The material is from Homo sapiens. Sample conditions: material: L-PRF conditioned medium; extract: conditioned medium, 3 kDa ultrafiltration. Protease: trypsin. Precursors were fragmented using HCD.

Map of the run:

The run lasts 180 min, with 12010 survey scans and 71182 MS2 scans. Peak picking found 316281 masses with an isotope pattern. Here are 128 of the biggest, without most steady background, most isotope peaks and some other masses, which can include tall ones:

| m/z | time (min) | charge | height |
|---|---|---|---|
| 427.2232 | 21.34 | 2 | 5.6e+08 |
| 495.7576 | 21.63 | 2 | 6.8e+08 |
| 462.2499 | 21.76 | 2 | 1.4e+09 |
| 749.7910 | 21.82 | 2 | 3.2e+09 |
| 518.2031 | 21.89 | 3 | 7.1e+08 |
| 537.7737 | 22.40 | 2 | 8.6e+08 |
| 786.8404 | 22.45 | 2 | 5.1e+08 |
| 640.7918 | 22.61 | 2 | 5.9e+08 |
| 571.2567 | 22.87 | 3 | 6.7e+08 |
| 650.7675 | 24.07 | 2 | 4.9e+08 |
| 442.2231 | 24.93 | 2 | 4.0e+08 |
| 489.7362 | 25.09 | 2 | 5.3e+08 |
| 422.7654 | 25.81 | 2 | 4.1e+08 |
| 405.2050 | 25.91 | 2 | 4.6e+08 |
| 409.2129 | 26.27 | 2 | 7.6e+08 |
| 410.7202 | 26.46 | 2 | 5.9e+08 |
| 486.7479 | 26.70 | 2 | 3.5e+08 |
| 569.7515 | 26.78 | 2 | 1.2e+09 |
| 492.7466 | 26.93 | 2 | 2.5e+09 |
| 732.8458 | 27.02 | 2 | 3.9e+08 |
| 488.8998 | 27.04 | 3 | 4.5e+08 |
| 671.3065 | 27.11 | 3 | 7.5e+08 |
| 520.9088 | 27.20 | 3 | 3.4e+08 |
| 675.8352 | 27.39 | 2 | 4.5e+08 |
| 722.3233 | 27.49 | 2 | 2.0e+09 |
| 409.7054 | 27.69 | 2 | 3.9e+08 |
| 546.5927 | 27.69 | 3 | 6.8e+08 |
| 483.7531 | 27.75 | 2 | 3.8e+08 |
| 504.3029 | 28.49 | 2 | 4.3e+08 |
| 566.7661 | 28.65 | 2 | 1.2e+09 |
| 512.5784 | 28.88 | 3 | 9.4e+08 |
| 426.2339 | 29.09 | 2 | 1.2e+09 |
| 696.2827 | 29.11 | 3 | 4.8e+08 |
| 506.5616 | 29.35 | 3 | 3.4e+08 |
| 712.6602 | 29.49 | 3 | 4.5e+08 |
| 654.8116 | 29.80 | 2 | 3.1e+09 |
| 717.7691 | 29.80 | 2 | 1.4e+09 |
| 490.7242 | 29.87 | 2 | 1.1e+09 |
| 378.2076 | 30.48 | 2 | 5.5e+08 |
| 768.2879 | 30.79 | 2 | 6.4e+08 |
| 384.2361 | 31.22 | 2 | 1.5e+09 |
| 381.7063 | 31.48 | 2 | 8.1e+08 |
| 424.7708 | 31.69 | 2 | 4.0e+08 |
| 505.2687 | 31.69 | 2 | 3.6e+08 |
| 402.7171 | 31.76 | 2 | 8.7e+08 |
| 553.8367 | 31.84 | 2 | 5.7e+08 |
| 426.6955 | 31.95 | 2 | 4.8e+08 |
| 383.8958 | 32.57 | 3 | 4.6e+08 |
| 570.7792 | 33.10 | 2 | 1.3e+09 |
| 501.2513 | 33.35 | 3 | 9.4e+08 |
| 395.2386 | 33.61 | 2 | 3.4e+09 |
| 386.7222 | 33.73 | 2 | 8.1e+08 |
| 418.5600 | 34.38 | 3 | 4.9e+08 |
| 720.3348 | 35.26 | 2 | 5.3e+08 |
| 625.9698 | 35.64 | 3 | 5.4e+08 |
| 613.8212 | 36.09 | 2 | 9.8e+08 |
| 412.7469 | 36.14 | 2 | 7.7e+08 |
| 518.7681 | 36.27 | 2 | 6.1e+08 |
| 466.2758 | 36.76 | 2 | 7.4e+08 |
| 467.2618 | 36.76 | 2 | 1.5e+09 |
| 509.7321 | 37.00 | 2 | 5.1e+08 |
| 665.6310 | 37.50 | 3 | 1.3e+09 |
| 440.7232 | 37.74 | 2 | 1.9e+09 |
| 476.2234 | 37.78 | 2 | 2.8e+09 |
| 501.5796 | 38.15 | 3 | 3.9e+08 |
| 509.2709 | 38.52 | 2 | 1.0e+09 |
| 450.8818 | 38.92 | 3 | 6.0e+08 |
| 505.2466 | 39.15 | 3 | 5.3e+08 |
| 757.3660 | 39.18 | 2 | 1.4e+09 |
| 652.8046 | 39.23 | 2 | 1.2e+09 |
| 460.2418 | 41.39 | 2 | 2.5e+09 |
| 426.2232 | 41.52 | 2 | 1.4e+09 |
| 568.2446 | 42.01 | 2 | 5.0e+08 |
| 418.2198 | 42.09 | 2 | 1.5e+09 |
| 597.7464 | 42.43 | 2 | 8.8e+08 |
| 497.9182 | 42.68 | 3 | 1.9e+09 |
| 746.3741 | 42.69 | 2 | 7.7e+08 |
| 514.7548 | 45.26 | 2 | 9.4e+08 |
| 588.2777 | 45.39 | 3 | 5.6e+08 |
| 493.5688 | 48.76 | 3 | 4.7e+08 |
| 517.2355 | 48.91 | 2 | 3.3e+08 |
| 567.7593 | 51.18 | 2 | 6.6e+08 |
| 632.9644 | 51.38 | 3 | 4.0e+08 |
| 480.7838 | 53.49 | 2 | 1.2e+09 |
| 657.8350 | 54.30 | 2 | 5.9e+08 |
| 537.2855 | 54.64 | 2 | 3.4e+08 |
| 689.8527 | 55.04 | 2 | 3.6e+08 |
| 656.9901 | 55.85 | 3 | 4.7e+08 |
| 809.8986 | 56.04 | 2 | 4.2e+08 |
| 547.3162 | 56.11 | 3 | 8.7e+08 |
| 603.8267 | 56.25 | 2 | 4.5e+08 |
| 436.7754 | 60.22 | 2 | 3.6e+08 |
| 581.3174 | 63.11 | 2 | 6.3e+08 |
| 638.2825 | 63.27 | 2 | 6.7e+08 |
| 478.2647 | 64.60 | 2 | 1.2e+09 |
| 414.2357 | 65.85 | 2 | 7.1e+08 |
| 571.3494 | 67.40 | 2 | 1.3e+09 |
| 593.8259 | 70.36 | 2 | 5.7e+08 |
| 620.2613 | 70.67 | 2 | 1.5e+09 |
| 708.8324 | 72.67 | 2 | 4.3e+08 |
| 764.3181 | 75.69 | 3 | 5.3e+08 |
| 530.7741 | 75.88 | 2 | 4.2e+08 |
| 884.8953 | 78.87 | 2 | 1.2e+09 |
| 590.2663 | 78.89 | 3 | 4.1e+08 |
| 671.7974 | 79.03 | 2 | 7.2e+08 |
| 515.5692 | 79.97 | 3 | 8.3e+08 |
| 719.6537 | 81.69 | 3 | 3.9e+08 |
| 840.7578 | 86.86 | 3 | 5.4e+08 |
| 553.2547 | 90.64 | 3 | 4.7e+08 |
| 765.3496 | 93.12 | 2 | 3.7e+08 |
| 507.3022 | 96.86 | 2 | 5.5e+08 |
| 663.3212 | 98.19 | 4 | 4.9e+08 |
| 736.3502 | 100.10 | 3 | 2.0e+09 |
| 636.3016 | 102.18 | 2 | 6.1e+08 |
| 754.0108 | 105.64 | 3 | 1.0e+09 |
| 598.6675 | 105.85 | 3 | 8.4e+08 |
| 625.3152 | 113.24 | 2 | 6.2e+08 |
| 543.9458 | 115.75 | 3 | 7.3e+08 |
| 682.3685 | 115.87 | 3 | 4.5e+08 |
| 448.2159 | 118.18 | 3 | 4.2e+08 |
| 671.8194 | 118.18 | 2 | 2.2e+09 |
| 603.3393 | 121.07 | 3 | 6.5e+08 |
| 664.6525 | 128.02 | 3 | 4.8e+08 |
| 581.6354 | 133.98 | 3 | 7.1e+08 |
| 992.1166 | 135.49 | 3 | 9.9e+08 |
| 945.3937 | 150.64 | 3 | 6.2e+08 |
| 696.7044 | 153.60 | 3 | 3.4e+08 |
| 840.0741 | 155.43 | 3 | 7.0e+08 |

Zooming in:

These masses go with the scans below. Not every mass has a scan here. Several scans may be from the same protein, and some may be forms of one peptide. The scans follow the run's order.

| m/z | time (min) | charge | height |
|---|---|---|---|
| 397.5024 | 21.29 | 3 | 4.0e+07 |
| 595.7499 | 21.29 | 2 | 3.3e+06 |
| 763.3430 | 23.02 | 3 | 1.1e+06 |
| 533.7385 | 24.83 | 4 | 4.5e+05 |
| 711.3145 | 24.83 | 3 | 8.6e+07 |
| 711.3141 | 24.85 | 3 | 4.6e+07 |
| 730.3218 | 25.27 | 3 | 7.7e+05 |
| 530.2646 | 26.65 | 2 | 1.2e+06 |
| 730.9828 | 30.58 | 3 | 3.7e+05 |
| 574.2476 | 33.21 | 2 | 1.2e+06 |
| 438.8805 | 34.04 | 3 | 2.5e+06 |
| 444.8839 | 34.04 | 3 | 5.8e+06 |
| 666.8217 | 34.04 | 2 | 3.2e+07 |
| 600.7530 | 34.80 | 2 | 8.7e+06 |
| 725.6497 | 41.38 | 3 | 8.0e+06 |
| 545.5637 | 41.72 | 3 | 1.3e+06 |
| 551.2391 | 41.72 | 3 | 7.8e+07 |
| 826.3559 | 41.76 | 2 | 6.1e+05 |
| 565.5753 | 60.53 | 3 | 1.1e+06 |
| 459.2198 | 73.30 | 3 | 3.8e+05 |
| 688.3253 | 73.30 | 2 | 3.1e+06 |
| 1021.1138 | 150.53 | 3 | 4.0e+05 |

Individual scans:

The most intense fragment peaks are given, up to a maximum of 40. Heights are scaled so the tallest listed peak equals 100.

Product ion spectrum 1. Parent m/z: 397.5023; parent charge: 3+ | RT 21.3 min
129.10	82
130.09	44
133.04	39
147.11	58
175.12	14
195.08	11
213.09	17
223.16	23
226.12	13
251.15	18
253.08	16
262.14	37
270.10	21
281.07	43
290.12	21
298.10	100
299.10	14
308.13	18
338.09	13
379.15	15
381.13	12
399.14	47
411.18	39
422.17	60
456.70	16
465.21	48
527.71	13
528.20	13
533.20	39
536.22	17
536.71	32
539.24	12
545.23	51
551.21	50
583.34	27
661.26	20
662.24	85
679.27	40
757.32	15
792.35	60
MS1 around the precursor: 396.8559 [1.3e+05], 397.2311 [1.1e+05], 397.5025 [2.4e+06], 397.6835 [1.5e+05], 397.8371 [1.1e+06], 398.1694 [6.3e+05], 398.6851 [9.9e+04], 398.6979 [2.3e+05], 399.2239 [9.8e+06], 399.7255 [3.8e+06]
Putative peptide: TC(+57.02)HIQEC(+57.02)DK - 99%
Labelled peaks:
y1: 147.11
y2: 262.14
y3: 422.17
y4: 551.21
y5: 679.27
y6: 792.35
y7^2+: 465.21
y8^2+: 545.23
b3: 399.14
y1-H2O: 129.10
y1-NH3: 130.09
y4-H2O: 533.20
y5-H2O: 661.26
y5-NH3: 662.24
y7-NH3^2+: 456.70
y8-H2O^2+: 536.22
y8-NH3^2+: 536.71
b3-H2O: 381.13
int. HI-CO: 223.16
int. HI: 251.15
int. C(+57.02)H-CO: 270.10
int. C(+57.02)H: 298.10
int. C(+57.02)HI: 411.18
imm C(cam): 133.04

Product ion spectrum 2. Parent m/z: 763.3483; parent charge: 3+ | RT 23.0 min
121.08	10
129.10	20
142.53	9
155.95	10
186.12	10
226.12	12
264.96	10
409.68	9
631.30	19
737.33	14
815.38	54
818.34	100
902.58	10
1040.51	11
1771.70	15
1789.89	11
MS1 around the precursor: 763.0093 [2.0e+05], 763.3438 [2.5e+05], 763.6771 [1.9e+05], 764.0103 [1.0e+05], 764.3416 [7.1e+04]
Putative peptide: RLC(+57.02)NSPSPQMNGKPC(+57.02)EGEAR - 60%
Labelled peaks:
y7: 818.34
y7^2+: 409.68
y13^2+: 737.33
b5: 631.30
b7: 815.38
int. GK: 186.12
int. PQ: 226.12

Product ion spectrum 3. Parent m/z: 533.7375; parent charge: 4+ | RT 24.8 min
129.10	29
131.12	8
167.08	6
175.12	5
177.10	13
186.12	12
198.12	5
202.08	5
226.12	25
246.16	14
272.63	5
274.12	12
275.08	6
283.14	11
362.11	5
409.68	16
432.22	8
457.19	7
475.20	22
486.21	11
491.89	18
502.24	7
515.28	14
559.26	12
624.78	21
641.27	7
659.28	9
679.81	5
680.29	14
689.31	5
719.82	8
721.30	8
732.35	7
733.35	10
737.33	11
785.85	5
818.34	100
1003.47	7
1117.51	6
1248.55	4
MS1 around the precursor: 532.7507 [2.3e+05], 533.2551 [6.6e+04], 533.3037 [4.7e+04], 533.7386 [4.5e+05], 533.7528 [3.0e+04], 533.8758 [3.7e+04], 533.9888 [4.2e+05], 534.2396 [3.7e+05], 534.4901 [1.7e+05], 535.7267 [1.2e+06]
Putative peptide: LC(+57.02)NSPSPQMNGKPC(+57.02)EGEAR - 99%
Labelled peaks:
y1: 175.12
y2: 246.16
y4: 432.22
y6: 721.30
y7: 818.34
y7^2+: 409.68
y9: 1003.47
y9^2+: 502.24
y10: 1117.51
y10^2+: 559.26
y11: 1248.55
y11^2+: 624.78
y13^2+: 737.33
y13^3+: 491.89
b2: 274.12
b4: 475.20
b6: 659.28
y12-H2O^2+: 679.81
y12-NH3^2+: 680.29
b4-H2O: 457.19
b6-H2O: 641.27
int. GK: 186.12
int. PQ-CO: 198.12
int. NS: 202.08
int. PQ: 226.12
int. C(+57.02)N: 275.08
int. C(+57.02)NS: 362.11

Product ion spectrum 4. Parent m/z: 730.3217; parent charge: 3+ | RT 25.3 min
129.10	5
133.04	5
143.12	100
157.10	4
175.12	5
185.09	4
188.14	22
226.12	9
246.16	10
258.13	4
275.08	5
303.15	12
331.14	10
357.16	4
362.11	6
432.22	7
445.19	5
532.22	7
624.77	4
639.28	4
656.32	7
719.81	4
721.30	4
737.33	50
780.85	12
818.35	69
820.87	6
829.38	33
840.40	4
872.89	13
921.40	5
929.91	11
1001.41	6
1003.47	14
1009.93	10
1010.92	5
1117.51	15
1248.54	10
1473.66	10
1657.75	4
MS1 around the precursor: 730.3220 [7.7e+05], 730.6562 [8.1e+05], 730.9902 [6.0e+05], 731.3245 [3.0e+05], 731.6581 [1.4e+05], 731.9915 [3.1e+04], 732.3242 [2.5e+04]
Relative to scan 3, the neutral mass is about 57.02 Da heavier. The peaks in common include that scan's y4, y6, y7, y9, y10, y11, y11^2+ and y13^2+. Moved by the same mass: scan 3's b2 to 331.14, b4 to 532.22.
Putative peptide: (+57.02)-LC(+57.02)NSPSPQMNGKPC(+57.02)EGEAR - 85%
Labelled peaks:
y1: 175.12
y2: 246.16
y4: 432.22
y6: 721.30
y7: 818.35
y9: 1003.47
y10: 1117.51
y11: 1248.54
y11^2+: 624.77
y13: 1473.66
y13^2+: 737.33
y14^2+: 780.85
y15: 1657.75
y15^2+: 829.38
y16^2+: 872.89
y17^2+: 929.91
y18^2+: 1009.93
b2: 331.14
b3: 445.19
b4: 532.22
y15-NH3^2+: 820.87
y17-NH3^2+: 921.40
y18-NH3^2+: 1001.41
a1: 143.12
a2: 303.15
int. SP-CO: 157.10
int. SP: 185.09
int. PQ: 226.12
int. C(+57.02)N: 275.08
int. PQM: 357.16
int. C(+57.02)NS: 362.11
int. PQMNGK: 656.32
imm C(cam): 133.04

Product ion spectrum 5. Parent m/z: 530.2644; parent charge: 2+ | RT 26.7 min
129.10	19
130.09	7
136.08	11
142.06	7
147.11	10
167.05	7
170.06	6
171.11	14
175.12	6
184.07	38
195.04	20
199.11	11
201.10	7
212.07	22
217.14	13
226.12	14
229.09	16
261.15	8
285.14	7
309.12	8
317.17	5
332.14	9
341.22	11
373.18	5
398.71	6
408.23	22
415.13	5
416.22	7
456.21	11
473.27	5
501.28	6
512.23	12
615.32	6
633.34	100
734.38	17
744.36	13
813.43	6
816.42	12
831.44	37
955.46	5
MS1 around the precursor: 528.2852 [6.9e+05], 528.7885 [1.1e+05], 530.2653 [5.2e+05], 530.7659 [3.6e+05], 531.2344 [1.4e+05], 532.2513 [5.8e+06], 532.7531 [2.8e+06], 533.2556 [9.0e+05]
Putative peptide: NNPTPQFGGK - 99%
Labelled peaks:
y1: 147.11
y3: 261.15
y4: 408.23
y6: 633.34
y6^2+: 317.17
y7: 734.38
y8: 831.44
y8^2+: 416.22
b2: 229.09
y1-H2O: 129.10
y1-NH3: 130.09
y8-H2O: 813.43
b2-NH3: 212.07
b3-NH3: 309.12
a2: 201.10
int. PT-CO: 171.11
int. PT: 199.11
int. PQ: 226.12
int. PQF: 373.18

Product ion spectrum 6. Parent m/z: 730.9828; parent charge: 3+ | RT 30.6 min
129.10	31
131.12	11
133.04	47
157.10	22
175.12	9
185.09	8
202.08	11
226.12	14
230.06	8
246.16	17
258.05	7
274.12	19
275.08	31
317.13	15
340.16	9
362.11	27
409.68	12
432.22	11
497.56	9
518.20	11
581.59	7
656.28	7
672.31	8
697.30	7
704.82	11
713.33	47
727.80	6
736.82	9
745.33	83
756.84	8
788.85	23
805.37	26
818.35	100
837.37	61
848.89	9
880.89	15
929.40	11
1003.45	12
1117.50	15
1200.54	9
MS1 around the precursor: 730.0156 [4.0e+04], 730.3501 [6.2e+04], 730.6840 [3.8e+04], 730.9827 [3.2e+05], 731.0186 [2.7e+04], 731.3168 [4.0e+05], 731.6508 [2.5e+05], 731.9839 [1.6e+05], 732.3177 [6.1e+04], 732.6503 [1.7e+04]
Compared with scan 4, the neutral mass is about 1.98 Da heavier. Shared peaks include scan 4's y1, y2, y4, y7, y9 and y10.
Putative peptide: (+43.01)-LC(+57.02)NSPSPQM(+15.99)NGKPC(+57.02)EGEAR - 85%
Labelled peaks:
y1: 175.12
y2: 246.16
y4: 432.22
y7: 818.35
y7^2+: 409.68
y9: 1003.45
y10: 1117.50
y13^2+: 745.33
y14^2+: 788.85
y15^2+: 837.37
y16^2+: 880.89
b1: 157.10
b2: 317.13
b4: 518.20
y11-CH4SO: 1200.54
y13-CH4SO^2+: 713.33
y13-NH3^2+: 736.82
y14-CH4SO^2+: 756.84
y15-CH4SO^2+: 805.37
y16-CH4SO^2+: 848.89
a1: 129.10
int. SP: 185.09
int. NS: 202.08
int. PQ: 226.12
int. C(+57.02)N: 275.08
int. C(+57.02)NS: 362.11
int. PQM(+15.99)NGK: 672.31
imm C(cam): 133.04

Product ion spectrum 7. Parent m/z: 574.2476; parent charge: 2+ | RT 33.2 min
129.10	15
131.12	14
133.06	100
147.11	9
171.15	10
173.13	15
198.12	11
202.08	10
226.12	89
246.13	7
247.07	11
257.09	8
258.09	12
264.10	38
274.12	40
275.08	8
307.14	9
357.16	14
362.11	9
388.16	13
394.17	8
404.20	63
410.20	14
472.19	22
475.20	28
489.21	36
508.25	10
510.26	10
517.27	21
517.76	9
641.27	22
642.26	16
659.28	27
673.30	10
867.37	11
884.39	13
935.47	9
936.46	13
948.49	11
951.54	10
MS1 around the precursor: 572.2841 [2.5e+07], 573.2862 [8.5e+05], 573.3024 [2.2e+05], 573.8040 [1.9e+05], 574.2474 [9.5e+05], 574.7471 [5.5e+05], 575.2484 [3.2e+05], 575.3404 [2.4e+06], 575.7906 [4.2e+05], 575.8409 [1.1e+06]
Relative to scan 3, this peptide measures about 984.44 Da lighter. The peaks in common include that scan's b2, b4 and b6.
Putative peptide: LC(+57.02)NSPSPQMN - 99%
Labelled peaks:
y1: 133.06
y2: 264.10
y4: 489.21
y6: 673.30
b2: 274.12
b3: 388.16
b4: 475.20
b6: 659.28
b8: 884.39
y2-NH3: 247.07
y4-NH3: 472.19
b6-H2O: 641.27
b6-NH3: 642.26
b8-NH3: 867.37
a2: 246.13
int. PQ-CO: 198.12
int. NS: 202.08
int. PQ: 226.12
int. C(+57.02)N: 275.08
int. PQM: 357.16
int. C(+57.02)NS: 362.11
int. PSPQ: 410.20

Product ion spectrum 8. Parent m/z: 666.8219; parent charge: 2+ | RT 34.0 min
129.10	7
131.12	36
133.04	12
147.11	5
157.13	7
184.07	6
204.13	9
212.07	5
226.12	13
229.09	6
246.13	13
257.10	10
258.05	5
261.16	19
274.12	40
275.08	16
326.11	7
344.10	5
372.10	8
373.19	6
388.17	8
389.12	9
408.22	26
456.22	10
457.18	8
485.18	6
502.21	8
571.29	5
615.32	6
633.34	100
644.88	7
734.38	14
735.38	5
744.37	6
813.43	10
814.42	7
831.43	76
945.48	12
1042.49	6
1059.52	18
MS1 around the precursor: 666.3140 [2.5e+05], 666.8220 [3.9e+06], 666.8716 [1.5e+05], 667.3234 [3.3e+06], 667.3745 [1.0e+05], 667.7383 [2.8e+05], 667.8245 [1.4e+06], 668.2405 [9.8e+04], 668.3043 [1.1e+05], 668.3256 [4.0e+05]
Relative to scan 5, this peptide measures about 273.12 Da heavier. The peaks in common include that scan's y1, y3, y4, y6, y7 and y8. Shifted by that mass: scan 5's b2 to 502.21 (b4 here).
Putative peptide: LC(+57.02)NNPTPQFGGK - 99%
Labelled peaks:
y1: 147.11
y2: 204.13
y3: 261.16
y4: 408.22
y6: 633.34
y7: 734.38
y8: 831.43
y9: 945.48
y10: 1059.52
b2: 274.12
b3: 388.17
b4: 502.21
y1-H2O: 129.10
y8-H2O: 813.43
y10-NH3: 1042.49
b4-NH3: 485.18
a2: 246.13
int. PQ: 226.12
int. NN: 229.09
int. C(+57.02)N: 275.08
int. PQF: 373.19
int. C(+57.02)NN: 389.12
imm C(cam): 133.04

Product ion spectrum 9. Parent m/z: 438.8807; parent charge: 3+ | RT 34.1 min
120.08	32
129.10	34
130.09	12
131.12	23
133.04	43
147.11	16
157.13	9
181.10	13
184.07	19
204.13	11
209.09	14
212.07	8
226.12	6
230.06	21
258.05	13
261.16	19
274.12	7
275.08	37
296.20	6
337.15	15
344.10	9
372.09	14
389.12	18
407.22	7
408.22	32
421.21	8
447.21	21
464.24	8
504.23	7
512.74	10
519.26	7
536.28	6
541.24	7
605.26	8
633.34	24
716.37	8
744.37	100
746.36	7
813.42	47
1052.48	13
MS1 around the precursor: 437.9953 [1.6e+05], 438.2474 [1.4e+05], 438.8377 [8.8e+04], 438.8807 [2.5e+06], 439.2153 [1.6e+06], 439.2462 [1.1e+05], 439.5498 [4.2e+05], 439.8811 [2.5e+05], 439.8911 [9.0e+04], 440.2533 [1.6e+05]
Relative to scan 8, the neutral mass is about 18.01 Da lighter. The peaks in common include scan 8's b2, y1, y2, y3, y4 and y6. Moved by the same mass: that scan's y7 to 716.37, y8 to 813.42.
Putative peptide: LC(+57.02)NNPT(-18.01)PQFGGK - 90%
Labelled peaks:
y1: 147.11
y2: 204.13
y3: 261.16
y4: 408.22
y5: 536.28
y6: 633.34
y7: 716.37
y8: 813.42
y8^2+: 407.22
y9^2+: 464.24
b2: 274.12
y1-H2O: 129.10
y1-NH3: 130.09
y5-NH3: 519.26
y10-NH3^2+: 512.74
int. C(+57.02)NN: 389.12
imm F: 120.08
imm C(cam): 133.04

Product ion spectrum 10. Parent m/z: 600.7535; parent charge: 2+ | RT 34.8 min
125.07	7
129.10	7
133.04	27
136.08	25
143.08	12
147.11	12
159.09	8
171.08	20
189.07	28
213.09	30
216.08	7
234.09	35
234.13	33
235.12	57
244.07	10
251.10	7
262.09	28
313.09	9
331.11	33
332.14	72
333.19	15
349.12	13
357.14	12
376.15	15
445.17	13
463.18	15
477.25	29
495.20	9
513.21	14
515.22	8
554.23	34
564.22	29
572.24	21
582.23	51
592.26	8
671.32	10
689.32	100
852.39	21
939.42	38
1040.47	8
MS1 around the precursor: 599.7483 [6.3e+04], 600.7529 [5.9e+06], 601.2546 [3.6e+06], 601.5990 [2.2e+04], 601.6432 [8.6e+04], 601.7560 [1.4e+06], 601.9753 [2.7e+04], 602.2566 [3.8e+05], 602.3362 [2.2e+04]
Putative peptide: C(+57.02)TSYPDGSWK - 99%
Labelled peaks:
y1: 147.11
y2: 333.19
y4: 477.25
y5: 592.26
y6: 689.32
y7: 852.39
y8: 939.42
y9: 1040.47
b2: 262.09
b3: 349.12
y1-H2O: 129.10
y6-H2O: 671.32
b2-H2O: 244.07
b3-H2O: 331.11
a1: 133.04
a2: 234.09
int. PD: 213.09
int. SY: 251.10
int. PDGS: 357.14
int. YPD: 376.15
int. SYPD: 463.18
imm Y: 136.08
imm W: 159.09

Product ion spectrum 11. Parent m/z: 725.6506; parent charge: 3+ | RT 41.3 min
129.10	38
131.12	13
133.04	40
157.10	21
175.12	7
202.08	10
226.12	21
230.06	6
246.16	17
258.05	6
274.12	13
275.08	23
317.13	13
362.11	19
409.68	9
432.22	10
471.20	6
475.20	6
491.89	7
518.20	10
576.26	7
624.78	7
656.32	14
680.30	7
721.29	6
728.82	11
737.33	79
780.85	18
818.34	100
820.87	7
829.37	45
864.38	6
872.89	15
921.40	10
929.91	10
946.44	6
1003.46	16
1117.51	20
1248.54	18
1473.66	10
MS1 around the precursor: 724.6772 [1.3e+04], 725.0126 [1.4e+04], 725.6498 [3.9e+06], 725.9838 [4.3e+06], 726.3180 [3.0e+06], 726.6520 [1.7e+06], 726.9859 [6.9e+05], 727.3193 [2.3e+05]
Relative to scan 4, the neutral mass is about 14.01 Da lighter. Shared peaks include that scan's y11, y11^2+, y13, y13^2+, y14^2+, y15^2+, y16^2+ and y17^2+. Moved by the same mass: that scan's b2 to 317.13, b4 to 518.20.
Putative peptide: (+43.01)-LC(+57.02)NSPSPQMNGKPC(+57.02)EGEAR - 90%
Labelled peaks:
y1: 175.12
y2: 246.16
y4: 432.22
y6: 721.29
y7: 818.34
y7^2+: 409.68
y8: 946.44
y9: 1003.46
y10: 1117.51
y11: 1248.54
y11^2+: 624.78
y13: 1473.66
y13^2+: 737.33
y14^2+: 780.85
y15^2+: 829.37
y16^2+: 872.89
y17^2+: 929.91
b1: 157.10
b2: 317.13
b4: 518.20
y12-NH3^2+: 680.30
y13-NH3^2+: 728.82
y15-NH3^2+: 820.87
y16-NH3^2+: 864.38
y17-NH3^2+: 921.40
a1: 129.10
int. NS: 202.08
int. PQ: 226.12
int. C(+57.02)N: 275.08
int. C(+57.02)NS: 362.11
int. PQMN: 471.20
int. PQMNGK: 656.32
imm C(cam): 133.04

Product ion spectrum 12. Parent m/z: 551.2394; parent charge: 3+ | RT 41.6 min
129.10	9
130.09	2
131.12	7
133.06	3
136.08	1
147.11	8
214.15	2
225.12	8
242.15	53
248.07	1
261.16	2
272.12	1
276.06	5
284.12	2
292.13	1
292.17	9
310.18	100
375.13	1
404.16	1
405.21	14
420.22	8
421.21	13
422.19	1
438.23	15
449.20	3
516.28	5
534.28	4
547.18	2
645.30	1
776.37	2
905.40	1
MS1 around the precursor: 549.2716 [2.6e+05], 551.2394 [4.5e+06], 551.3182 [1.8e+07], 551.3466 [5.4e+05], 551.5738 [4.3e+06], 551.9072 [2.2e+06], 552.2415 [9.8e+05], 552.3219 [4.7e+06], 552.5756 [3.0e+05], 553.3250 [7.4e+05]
Putative peptide: DC(+57.02)VGDVTENQIC(+57.02)NK - 90%
Labelled peaks:
y1: 147.11
y2: 261.16
y4: 534.28
y6: 776.37
y7: 905.40
b2: 276.06
b3: 375.13
b5: 547.18
y1-H2O: 129.10
y1-NH3: 130.09
y3-NH3: 404.16
y5-NH3: 645.30
a2: 248.07

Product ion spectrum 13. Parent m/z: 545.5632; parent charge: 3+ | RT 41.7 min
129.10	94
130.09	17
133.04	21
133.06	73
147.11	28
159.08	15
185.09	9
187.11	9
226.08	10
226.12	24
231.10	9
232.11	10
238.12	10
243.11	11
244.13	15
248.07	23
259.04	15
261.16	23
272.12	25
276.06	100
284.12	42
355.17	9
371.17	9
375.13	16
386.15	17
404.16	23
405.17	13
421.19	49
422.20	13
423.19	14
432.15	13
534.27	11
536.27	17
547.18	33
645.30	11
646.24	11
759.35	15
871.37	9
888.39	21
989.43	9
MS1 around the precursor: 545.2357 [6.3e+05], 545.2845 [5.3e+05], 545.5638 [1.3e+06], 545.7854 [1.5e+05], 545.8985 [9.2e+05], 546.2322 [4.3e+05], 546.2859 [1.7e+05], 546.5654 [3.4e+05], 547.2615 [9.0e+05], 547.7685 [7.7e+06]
Putative peptide: DC(+57.02)VGDVTEN(-17.03)QIC(+57.02)NK - 40%; alternatively DC(+57.02)VGDVTENQ(-17.03)IC(+57.02)NK - 35%
Labelled peaks under the best match:
y1: 147.11
y2: 261.16
y3: 421.19
y4: 534.27
y6: 759.35
y7: 888.39
y8: 989.43
b2: 276.06
b3: 375.13
b4: 432.15
b5: 547.18
b6: 646.24
y1-H2O: 129.10
y1-NH3: 130.09
y2-NH3: 244.13
y3-NH3: 404.16
y5-NH3: 645.30
a2: 248.07
int. N(-17.03)Q: 226.08
int. TE: 231.10
int. VGD: 272.12
imm C(cam): 133.04

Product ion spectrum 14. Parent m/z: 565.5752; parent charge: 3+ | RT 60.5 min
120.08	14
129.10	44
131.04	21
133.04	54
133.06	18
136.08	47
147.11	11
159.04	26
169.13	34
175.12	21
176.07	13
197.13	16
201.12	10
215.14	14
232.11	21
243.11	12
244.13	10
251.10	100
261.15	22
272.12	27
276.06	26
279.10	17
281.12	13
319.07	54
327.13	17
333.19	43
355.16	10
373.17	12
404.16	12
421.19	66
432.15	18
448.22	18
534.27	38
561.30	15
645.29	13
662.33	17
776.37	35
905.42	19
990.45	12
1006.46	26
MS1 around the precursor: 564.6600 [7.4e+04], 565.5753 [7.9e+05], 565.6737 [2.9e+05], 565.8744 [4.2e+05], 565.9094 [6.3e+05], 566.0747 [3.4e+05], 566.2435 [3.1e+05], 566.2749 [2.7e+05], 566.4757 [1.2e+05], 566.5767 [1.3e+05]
Compared with scan 12, this peptide measures about 43.01 Da heavier. Shared peaks include that scan's y1, y2, y4, y6 and y7. Shifted by that mass: scan 12's b2 to 319.07.
Putative peptide: (+43.01)-DC(+57.02)VGDVTENQIC(+57.02)NK - 85%
Labelled peaks:
y1: 147.11
y2: 261.15
y3: 421.19
y4: 534.27
y5: 662.33
y6: 776.37
y7: 905.42
y8: 1006.46
b1: 159.04
b2: 319.07
y1-H2O: 129.10
y2-NH3: 244.13
y3-NH3: 404.16
y5-NH3: 645.29
a1: 131.04
int. VGD: 272.12
int. GDVT: 373.17
int. C(+57.02)VGD: 432.15
imm C(cam): 133.04

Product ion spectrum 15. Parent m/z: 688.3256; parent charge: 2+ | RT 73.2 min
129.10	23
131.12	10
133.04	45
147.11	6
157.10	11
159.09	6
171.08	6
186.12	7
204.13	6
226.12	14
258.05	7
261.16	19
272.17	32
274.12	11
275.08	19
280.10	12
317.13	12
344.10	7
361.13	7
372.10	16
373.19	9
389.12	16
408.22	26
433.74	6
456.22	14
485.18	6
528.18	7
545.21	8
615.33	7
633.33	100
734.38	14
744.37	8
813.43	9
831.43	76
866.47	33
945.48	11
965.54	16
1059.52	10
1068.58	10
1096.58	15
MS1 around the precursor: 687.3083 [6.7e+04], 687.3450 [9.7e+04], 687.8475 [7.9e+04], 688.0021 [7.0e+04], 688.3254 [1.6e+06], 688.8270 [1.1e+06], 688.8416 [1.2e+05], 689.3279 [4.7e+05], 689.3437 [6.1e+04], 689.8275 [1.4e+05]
Relative to scan 8, the neutral mass is about 43.01 Da heavier. Shared peaks include scan 8's y2, y3, y4, y6, y7, y8, y9 and y10. Moved by the same mass: scan 8's b2 to 317.13, b4 to 545.21.
Putative peptide: (+43.01)-LC(+57.02)NNPTPQFGGK - 90%
Labelled peaks:
y1: 147.11
y2: 204.13
y3: 261.16
y4: 408.22
y6: 633.33
y7: 734.38
y8: 831.43
y9: 945.48
y10: 1059.52
b1: 157.10
b2: 317.13
b4: 545.21
y2-H2O: 186.12
y8-H2O: 813.43
b4-NH3: 528.18
a1: 129.10
int. PQ: 226.12
int. C(+57.02)N: 275.08
int. PQF: 373.19
int. C(+57.02)NN: 389.12
imm C(cam): 133.04

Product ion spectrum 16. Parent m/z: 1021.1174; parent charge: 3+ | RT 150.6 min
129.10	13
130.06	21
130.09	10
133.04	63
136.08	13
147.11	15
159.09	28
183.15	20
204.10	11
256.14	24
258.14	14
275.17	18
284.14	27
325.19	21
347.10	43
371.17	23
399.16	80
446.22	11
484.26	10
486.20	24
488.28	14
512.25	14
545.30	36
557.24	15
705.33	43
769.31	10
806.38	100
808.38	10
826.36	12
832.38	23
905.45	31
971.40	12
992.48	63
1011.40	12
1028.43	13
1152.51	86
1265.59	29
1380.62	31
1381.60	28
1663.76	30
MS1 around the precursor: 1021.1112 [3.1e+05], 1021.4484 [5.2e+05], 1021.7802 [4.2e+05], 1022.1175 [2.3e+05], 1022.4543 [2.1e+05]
Putative peptide: DAC(+57.02)PINGGWGPWSPWDIC(+57.02)SVTC(+57.02)GGGVQK - 99%
Labelled peaks:
y1: 147.11
y2: 275.17
y5: 488.28
y6: 545.30
y7: 705.33
y8: 806.38
y9: 905.45
y10: 992.48
y11: 1152.51
y12: 1265.59
y13: 1380.62
y15: 1663.76
y15^2+: 832.38
b3: 347.10
b5: 557.24
b9: 971.40
b10: 1028.43
y1-H2O: 129.10
y1-NH3: 130.09
y2-NH3: 258.14
b10-NH3: 1011.40
int. PW-CO: 256.14
int. PW: 284.14
int. PIN: 325.19
int. C(+57.02)PI: 371.17
int. PWD: 399.16
int. SPWD: 486.20
int. PWDI: 512.25
imm C(cam): 133.04
imm W: 159.09

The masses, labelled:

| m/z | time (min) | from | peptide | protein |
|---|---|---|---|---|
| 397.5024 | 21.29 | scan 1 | TC(+57.02)HIQEC(+57.02)DK | THBS1 |
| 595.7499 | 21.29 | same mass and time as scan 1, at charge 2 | TC(+57.02)HIQEC(+57.02)DK | THBS1 |
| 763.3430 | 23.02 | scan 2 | RLC(+57.02)NSPSPQMNGKPC(+57.02)EGEAR (uncertain) | THBS1, if the peptide is right |
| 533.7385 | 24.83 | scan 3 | LC(+57.02)NSPSPQMNGKPC(+57.02)EGEAR | THBS1 |
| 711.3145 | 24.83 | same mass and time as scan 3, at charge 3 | LC(+57.02)NSPSPQMNGKPC(+57.02)EGEAR | THBS1 |
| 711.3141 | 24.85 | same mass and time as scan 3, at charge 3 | LC(+57.02)NSPSPQMNGKPC(+57.02)EGEAR | THBS1 |
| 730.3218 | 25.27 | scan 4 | (+57.02)-LC(+57.02)NSPSPQMNGKPC(+57.02)EGEAR | THBS1 |
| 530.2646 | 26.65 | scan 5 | NNPTPQFGGK | THBS1 |
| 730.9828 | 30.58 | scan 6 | (+43.01)-LC(+57.02)NSPSPQM(+15.99)NGKPC(+57.02)EGEAR | THBS1 |
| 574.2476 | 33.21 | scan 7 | LC(+57.02)NSPSPQMN | THBS1 |
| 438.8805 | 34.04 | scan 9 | LC(+57.02)NNPT(-18.01)PQFGGK | THBS1 |
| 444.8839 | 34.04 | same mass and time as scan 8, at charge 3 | LC(+57.02)NNPTPQFGGK | THBS1 |
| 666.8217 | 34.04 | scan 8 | LC(+57.02)NNPTPQFGGK | THBS1 |
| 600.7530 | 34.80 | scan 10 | C(+57.02)TSYPDGSWK | THBS1 |
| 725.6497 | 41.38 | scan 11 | (+43.01)-LC(+57.02)NSPSPQMNGKPC(+57.02)EGEAR | THBS1 |
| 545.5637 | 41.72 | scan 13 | DC(+57.02)VGDVTEN(-17.03)QIC(+57.02)NK (only a guess) | THBS1, if the peptide is right |
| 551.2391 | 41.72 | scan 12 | DC(+57.02)VGDVTENQIC(+57.02)NK | THBS1 |
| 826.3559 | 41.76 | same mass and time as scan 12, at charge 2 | DC(+57.02)VGDVTENQIC(+57.02)NK | THBS1 |
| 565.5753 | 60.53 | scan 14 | (+43.01)-DC(+57.02)VGDVTENQIC(+57.02)NK | THBS1 |
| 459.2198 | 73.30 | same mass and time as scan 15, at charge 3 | (+43.01)-LC(+57.02)NNPTPQFGGK | THBS1 |
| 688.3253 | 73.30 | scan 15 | (+43.01)-LC(+57.02)NNPTPQFGGK | THBS1 |
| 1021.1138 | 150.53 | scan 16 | DAC(+57.02)PINGGWGPWSPWDIC(+57.02)SVTC(+57.02)GGGVQK | THBS1 |

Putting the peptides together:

- Scans 1, 3, 4, 5, 6, 7, 8, 9, 10, 11, 12, 14, 15 and 16: 8 peptides of Thrombospondin-1 (THBS1, P07996). These scans cover residues 422-430, 461-479, 487-514, 518-543 and 562-571 of its 1170 residues. Scans 2 and 13 may belong here too.